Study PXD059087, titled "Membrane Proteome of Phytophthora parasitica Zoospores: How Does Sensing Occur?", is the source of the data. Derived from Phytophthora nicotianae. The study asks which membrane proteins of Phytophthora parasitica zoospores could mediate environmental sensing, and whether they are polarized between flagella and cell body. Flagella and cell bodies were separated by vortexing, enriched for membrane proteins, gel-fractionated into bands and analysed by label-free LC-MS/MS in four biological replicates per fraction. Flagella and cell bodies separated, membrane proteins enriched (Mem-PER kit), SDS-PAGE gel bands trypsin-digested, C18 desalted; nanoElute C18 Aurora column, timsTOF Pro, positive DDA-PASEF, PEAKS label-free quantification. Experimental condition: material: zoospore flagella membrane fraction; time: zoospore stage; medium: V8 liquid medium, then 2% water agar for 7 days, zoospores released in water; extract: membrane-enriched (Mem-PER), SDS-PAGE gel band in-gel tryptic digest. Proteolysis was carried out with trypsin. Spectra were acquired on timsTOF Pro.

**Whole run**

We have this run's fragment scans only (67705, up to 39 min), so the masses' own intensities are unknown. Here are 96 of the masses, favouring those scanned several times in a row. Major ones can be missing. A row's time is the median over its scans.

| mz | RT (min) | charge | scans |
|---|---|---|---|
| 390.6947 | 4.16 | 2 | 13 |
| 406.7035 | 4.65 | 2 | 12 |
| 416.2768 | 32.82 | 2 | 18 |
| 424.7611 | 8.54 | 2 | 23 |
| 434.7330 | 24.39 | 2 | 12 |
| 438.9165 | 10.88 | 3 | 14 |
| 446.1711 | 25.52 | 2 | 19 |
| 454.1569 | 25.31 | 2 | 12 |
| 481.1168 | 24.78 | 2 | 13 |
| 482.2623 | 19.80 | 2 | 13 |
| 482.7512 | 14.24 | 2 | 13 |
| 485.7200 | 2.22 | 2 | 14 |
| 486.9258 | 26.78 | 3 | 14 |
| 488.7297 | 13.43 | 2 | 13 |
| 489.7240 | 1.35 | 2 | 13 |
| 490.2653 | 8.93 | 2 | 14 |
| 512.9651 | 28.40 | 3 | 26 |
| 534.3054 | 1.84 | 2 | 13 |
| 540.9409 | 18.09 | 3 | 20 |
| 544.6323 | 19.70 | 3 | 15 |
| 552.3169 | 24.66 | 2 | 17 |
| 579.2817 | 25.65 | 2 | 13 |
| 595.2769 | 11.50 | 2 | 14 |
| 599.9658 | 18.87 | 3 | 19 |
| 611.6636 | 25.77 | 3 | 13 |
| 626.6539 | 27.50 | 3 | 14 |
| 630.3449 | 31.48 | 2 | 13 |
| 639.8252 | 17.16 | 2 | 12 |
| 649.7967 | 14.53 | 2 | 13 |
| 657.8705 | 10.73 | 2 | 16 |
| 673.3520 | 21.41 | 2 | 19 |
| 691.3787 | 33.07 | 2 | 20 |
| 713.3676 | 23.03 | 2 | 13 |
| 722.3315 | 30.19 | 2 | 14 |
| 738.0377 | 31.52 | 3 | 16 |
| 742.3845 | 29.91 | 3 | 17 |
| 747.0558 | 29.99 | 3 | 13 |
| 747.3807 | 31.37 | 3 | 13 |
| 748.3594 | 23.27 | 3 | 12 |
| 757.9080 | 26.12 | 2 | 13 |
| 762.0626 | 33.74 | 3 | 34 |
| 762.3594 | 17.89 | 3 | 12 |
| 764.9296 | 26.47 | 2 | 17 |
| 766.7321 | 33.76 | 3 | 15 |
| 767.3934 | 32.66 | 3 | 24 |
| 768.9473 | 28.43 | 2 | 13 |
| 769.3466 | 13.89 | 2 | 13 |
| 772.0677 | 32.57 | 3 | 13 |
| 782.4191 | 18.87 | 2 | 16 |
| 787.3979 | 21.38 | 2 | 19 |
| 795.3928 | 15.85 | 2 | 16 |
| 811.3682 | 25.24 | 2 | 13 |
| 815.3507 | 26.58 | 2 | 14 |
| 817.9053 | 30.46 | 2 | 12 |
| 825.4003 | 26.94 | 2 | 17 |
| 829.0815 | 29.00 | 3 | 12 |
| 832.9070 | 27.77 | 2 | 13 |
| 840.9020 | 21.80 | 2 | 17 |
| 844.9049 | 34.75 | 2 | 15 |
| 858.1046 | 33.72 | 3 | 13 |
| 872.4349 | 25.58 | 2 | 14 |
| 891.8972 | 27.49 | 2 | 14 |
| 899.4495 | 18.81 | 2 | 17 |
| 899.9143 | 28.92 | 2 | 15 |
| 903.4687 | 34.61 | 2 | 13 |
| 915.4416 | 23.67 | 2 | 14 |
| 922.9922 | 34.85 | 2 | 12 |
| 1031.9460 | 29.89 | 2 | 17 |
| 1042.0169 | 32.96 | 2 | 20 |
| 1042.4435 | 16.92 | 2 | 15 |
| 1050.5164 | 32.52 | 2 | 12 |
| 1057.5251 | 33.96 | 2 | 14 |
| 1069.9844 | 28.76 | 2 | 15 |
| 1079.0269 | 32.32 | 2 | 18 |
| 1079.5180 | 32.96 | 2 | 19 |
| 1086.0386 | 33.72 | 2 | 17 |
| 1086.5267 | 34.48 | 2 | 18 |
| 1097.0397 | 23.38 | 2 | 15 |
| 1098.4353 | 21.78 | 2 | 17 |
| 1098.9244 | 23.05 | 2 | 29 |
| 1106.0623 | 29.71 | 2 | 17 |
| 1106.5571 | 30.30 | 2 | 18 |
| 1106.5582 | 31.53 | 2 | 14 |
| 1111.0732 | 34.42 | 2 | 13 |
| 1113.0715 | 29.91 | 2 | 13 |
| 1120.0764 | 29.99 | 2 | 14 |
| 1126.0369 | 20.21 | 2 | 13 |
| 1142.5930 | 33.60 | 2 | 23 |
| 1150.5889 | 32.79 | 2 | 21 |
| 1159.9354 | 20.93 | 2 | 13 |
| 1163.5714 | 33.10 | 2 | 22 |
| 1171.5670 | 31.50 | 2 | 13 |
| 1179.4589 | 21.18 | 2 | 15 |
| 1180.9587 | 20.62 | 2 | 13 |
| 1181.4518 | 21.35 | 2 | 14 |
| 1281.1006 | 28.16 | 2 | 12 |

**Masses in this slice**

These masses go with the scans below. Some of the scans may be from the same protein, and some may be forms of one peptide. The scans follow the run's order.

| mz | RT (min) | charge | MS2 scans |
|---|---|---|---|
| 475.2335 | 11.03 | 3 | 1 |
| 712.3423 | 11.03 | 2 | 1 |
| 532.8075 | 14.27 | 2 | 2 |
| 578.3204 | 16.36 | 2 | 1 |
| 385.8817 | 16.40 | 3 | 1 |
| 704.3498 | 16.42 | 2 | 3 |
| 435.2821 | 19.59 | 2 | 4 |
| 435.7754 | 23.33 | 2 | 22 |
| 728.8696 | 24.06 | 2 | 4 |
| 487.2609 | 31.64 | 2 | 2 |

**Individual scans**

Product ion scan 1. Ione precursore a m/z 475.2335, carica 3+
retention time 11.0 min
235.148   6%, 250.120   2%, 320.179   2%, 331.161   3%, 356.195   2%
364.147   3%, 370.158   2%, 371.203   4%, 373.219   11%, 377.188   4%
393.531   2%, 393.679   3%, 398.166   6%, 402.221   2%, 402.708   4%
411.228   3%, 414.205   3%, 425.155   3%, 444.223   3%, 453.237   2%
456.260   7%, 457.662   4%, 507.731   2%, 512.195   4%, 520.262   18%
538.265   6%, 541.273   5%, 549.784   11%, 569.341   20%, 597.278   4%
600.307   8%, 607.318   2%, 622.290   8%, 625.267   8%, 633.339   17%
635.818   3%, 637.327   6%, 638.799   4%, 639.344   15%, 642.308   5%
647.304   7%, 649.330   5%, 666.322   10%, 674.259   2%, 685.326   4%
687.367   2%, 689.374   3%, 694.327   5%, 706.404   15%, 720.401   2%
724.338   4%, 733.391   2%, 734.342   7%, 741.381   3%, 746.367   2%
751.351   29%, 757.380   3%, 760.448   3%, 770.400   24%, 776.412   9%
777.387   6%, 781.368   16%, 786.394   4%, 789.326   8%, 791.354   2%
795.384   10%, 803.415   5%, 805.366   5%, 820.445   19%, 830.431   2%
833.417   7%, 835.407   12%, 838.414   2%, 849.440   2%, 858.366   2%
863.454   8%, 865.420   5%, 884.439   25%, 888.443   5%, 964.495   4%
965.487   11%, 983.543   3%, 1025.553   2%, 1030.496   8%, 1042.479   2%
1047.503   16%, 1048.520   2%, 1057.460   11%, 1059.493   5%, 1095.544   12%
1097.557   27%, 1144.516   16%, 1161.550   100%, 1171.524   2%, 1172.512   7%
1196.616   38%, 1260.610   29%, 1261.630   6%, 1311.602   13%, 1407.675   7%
Possible sequences:
1. YVNYNHIM[+15.9949]PTR [75%]
Peaks accounted for: a2 235.148 | y3-NH3 356.195 | y3 373.219 | b3 377.188 | y4-CH4SO 456.260 | y4 520.262 | y5-CH4SO 569.341 | y10-NH3^2 622.290 | y5 633.339 | y6-CH4SO 706.404 | y6 770.400 | b6 791.354 | y7-CH4SO 820.445 | y7 884.439 | y8-NH3 1030.496 | y8 1047.503 | y9-CH4SO 1097.557 | y9-NH3 1144.516 | y9 1161.550 | y10-CH4SO 1196.616 | y10 1260.610

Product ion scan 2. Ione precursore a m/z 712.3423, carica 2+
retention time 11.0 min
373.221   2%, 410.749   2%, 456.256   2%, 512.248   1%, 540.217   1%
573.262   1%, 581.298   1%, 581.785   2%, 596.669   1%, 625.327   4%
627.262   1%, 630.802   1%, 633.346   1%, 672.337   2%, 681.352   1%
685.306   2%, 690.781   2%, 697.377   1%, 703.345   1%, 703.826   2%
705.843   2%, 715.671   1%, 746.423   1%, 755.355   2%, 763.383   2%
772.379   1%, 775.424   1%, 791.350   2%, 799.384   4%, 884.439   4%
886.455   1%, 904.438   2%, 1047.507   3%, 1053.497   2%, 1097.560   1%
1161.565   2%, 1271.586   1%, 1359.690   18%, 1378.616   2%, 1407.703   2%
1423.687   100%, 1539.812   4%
Possible sequences:
1. YVNYNHIM[+15.9949]PTR [85%]
Peaks accounted for: y3 373.221 | y4-CH4SO 456.256 | y10^2 630.802 | y5 633.346 | p-H2O^2 703.345 | p-NH3^2 703.826 | b6 791.350 | y7 884.439 | b7 904.438 | y8 1047.507 | y9-CH4SO 1097.560 | y9 1161.565 | p 1423.687

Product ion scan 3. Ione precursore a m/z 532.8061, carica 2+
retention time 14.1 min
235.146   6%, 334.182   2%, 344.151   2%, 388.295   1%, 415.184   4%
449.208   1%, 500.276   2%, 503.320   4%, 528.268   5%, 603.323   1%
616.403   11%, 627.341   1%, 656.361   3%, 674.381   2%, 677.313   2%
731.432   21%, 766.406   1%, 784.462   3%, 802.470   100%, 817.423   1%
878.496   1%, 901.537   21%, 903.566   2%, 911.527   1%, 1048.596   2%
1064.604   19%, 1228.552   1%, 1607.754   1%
Possible sequences:
1. YVADIDLKK [99%]
Peaks accounted for: a2 235.146 | b3 334.182 | y3 388.295 | internal ADID 415.184 | b4 449.208 | y4 503.320 | y5 616.403 | b6 677.313 | y6 731.432 | y7-H2O 784.462 | y7 802.470 | y8 901.537 | p 1064.604

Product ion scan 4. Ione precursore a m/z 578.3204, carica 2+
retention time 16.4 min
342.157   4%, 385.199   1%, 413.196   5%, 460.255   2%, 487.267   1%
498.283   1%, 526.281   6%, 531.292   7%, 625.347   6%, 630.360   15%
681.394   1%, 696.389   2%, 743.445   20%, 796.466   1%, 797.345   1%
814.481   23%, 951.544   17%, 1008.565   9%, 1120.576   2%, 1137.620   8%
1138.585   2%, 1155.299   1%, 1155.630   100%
Possible sequences:
1. FGHAIVAGIDR [99%]
Peaks accounted for: b3 342.157 | a4 385.199 | b4 413.196 | y4 460.255 | a5 498.283 | b5 526.281 | y5 531.292 | b6 625.347 | y6 630.360 | b7 696.389 | y7 743.445 | y8-H2O 796.466 | y8 814.481 | y9 951.544 | y10 1008.565 | p 1155.630

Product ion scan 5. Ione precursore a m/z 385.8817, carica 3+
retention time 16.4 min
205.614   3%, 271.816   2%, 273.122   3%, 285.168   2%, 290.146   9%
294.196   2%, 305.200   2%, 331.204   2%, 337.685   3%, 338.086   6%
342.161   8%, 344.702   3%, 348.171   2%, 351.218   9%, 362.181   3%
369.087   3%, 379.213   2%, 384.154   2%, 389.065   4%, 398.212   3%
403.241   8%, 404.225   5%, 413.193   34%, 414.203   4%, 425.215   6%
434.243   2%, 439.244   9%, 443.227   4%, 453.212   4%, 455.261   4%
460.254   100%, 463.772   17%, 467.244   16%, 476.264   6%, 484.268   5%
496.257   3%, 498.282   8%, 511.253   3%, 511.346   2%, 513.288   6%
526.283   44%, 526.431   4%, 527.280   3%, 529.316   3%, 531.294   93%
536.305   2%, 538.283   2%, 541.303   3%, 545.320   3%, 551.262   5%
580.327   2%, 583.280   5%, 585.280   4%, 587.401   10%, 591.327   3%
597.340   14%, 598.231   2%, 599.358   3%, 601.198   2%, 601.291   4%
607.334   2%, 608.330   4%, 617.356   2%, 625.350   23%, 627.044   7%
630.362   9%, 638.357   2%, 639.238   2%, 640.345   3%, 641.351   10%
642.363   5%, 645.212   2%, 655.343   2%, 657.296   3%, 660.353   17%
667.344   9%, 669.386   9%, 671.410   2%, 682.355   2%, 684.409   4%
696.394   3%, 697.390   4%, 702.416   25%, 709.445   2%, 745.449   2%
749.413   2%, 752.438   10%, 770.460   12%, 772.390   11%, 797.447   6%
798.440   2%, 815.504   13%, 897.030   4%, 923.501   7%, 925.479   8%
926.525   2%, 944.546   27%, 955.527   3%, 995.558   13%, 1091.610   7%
The same neutral mass as scan 4, in a different charge state and at about the same time. Shared peaks include that scan's b3, b4, b5, b6, b7, y4, y5 and y6.
Possible sequences:
1. FGHAIVAGIDR [99%]
Peaks accounted for: y2-NH3 273.122 | y2 290.146 | b3 342.161 | internal GHAI 379.213 | y3 403.241 | b4 413.193 | y4-NH3 443.227 | y4 460.254 | y9^2 476.264 | y5-H2O 513.288 | b5 526.283 | y5 531.294 | b6-H2O 607.334 | b6 625.350 | y6 630.362 | b7 696.394 | y8-NH3 797.447

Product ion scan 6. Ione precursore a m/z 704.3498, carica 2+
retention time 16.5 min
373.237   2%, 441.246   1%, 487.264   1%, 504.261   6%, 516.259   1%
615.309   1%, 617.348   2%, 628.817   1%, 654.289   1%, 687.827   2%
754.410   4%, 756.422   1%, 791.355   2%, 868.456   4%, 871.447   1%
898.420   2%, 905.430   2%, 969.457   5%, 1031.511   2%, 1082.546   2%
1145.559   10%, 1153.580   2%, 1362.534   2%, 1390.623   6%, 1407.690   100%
Possible sequences:
1. YVNYNHIMPTR [40%]
Peaks accounted for: y4 504.261 | y8^2 516.259 | y5 617.348 | b5 654.289 | y6 754.410 | b6 791.355 | y7 868.456 | y8 1031.511 | y9 1145.559 | p 1407.690

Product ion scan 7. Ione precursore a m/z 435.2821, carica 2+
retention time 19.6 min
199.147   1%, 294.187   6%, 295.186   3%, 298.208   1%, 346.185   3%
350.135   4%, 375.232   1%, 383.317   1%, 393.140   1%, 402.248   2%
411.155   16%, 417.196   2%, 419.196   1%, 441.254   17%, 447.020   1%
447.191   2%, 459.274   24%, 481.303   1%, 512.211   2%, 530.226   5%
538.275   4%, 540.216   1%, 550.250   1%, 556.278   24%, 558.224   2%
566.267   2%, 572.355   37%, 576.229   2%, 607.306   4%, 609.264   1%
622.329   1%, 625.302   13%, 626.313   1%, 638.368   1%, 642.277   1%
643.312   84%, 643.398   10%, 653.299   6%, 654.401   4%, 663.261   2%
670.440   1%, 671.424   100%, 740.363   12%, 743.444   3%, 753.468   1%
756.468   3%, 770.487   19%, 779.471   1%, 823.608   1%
Possible sequences:
1. VVVLLNGR [85%]
Peaks accounted for: b2 199.147 | b3 298.208 | y3 346.185 | y4 459.274 | y5 572.355 | y6-NH3 654.401 | y6 671.424 | y7-NH3 753.468 | y7 770.487
Likely interfering peptide: EPSDFFK [z=2] - y3 441.254 | y4 556.278 | y5 643.312 | y6 740.363

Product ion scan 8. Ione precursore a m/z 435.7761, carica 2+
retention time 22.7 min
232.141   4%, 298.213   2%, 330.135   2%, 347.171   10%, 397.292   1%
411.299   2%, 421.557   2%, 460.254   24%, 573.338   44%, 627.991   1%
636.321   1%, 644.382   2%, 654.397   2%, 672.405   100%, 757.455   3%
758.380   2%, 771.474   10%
Compared with scan 7, this peptide measures about 0.99 Da heavier. The peaks in common include scan 7's b3. Shifted by that mass: scan 7's y3 to 347.171, y4 to 460.254, y5 to 573.338, y6 to 672.405, y7 to 771.474.
Possible sequences:
1. VVVLLN[+0.9840]GR [99%]
Peaks accounted for: y2 232.141 | b3 298.213 | y3 347.171 | b4 411.299 | y4 460.254 | y5 573.338 | y6 672.405 | y7 771.474

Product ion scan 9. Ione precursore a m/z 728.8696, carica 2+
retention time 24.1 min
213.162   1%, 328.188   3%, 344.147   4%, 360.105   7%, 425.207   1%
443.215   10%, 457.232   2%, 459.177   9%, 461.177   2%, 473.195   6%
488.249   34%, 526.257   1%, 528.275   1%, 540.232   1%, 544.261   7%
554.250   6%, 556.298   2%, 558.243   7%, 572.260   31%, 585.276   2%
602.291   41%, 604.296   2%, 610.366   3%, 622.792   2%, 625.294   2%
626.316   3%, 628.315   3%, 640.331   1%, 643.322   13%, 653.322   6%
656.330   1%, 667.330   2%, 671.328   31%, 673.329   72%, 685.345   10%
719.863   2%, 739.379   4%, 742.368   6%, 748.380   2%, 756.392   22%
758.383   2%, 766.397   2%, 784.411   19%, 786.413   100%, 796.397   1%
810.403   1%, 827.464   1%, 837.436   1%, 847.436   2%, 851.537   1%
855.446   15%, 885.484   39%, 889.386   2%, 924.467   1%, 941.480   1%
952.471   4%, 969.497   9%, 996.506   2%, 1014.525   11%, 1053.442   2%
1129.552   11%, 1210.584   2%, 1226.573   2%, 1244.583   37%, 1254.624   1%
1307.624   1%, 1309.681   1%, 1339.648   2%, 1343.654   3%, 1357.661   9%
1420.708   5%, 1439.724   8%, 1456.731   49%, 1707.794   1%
Possible sequences:
1. VLDDEVLANPESR [99%]
Peaks accounted for: b2 213.162 | b3 328.188 | internal LDD 344.147 | internal DDE 360.105 | b4-H2O 425.207 | b4 443.215 | internal DEVL 457.232 | internal DDEV 459.177 | y4 488.249 | a5 544.261 | b5-H2O 554.250 | b5 572.260 | y5 602.291 | y11^2 622.792 | b6-H2O 653.322 | b6 671.328 | y6 673.329 | p-H2O^2 719.863 | b7-H2O 766.397 | b7 784.411 | y7 786.413 | b8-H2O 837.436 | b8 855.446 | y8 885.484 | b9-NH3 952.471 | b9 969.497 | y9-H2O 996.506 | y9 1014.525 | y10 1129.552 | y11-H2O 1226.573 | y11 1244.583 | y12-H2O 1339.648 | y12 1357.661 | p 1456.731

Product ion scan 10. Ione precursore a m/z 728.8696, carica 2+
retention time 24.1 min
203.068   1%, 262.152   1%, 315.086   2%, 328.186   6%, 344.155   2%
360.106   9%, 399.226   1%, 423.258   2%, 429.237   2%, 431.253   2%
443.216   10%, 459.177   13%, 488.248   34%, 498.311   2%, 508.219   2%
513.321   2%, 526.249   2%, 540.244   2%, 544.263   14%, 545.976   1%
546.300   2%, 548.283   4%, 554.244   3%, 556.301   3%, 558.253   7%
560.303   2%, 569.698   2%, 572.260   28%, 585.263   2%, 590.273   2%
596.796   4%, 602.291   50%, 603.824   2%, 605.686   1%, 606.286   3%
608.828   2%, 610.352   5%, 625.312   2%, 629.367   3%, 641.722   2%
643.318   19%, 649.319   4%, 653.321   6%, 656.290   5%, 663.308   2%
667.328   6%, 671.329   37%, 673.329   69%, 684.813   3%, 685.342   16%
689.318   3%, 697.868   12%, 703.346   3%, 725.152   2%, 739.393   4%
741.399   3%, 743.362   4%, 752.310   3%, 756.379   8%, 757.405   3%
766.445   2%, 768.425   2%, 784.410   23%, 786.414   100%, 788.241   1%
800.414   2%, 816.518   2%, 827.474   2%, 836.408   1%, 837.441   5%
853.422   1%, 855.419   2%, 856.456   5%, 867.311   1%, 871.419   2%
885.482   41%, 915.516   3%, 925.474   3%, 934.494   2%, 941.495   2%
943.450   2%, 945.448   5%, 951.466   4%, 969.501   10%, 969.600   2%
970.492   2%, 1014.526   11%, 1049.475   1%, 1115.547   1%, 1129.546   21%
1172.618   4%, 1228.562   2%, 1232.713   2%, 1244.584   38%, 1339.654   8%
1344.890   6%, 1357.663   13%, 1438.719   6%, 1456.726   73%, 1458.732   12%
The same precursor as scan 9 and at about the same time. Recurring here: that scan's y5, y6, y7, y8, y9, y10, y11 and y12.
Possible sequences:
1. VLDDEVLANPESR [99%]
Peaks accounted for: y2 262.152 | b3 328.186 | internal DDE 360.106 | b4 443.216 | internal DDEV 459.177 | y4 488.248 | a5 544.263 | b5-H2O 554.244 | b5 572.260 | y5-NH3 585.263 | y5 602.291 | b6-H2O 653.321 | b6 671.329 | y6 673.329 | b7 784.410 | y7 786.414 | b8-H2O 837.441 | y8 885.482 | a9 941.495 | b9 969.501 | y9 1014.526 | y10 1129.546 | y11 1244.584 | y12-H2O 1339.654 | y12 1357.663 | p 1456.726

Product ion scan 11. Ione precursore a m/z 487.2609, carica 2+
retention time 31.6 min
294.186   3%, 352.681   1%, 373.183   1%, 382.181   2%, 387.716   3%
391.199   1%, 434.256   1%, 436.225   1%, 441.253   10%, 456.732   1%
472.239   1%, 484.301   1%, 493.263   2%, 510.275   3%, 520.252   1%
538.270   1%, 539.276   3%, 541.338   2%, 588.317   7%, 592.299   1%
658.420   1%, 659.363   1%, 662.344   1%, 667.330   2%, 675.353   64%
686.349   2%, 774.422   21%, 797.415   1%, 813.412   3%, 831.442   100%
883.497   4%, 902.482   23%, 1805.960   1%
Possible sequences:
1. AAGVSFFFK [99%]
Peaks accounted for: y2 294.186 | internal SFF 382.181 | y6^2 387.716 | internal GVSF 391.199 | y3 441.253 | y4 588.317 | y5 675.353 | y6 774.422 | y7 831.442 | y8 902.482

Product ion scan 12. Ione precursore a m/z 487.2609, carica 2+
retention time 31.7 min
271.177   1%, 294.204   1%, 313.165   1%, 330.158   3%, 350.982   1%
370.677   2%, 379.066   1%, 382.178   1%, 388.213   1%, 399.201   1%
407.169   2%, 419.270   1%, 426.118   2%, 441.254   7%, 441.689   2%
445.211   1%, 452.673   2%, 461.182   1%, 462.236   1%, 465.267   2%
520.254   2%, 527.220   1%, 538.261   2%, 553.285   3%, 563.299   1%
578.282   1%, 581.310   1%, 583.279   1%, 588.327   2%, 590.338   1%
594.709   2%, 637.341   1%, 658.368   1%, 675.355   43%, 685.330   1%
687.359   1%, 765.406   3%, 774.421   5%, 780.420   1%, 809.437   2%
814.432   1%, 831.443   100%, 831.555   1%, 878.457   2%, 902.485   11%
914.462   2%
The same precursor as scan 11 and at about the same time. The peaks in common include that scan's y3, y4, y5, y6, y7 and y8.
Possible sequences:
1. AAGVSFFFK [99%]
Peaks accounted for: internal SFF 382.178 | y3 441.254 | y4 588.327 | y5 675.355 | y6 774.421 | y7-NH3 814.432 | y7 831.443 | y8 902.485

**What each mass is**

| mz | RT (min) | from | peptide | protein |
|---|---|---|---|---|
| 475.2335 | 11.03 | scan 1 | YVNYNHIM[+15.9949]PTR (uncertain) | Platelet-activating factor acetylhydrolase IB subunit alpha (A0A0W8DKH9), if the peptide is right |
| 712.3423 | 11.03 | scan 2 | YVNYNHIM[+15.9949]PTR | Platelet-activating factor acetylhydrolase IB subunit alpha (A0A0W8DKH9) |
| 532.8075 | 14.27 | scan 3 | YVADIDLKK | Platelet-activating factor acetylhydrolase IB subunit alpha (A0A0W8DKH9) |
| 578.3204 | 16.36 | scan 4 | FGHAIVAGIDR | Platelet-activating factor acetylhydrolase IB subunit alpha (A0A0W8DKH9) |
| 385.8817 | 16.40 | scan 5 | FGHAIVAGIDR | Platelet-activating factor acetylhydrolase IB subunit alpha (A0A0W8DKH9) |
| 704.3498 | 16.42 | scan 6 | YVNYNHIMPTR (only a guess) | Platelet-activating factor acetylhydrolase IB subunit alpha (A0A0W8DKH9), if the peptide is right |
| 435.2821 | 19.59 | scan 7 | VVVLLNGR | Platelet-activating factor acetylhydrolase IB subunit alpha (A0A0W8DKH9) |
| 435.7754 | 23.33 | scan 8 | VVVLLN[+0.9840]GR | Platelet-activating factor acetylhydrolase IB subunit alpha (A0A0W8DKH9) |
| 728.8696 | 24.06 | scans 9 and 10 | VLDDEVLANPESR | Platelet-activating factor acetylhydrolase IB subunit alpha (A0A0W8DKH9) |
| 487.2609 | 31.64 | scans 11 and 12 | AAGVSFFFK | Platelet-activating factor acetylhydrolase IB subunit alpha (A0A0W8DKH9) |

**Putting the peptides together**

- Scans 2, 3, 4, 5, 7, 8, 9, 10, 11 and 12: 6 peptides of Platelet-activating factor acetylhydrolase IB subunit alpha (AM588_10006280, A0A0W8DKH9). These scans cover residues 37-44, 65-75, 101-133 and 160-168 of its 172 residues. Scans 1 and 6 may belong here too.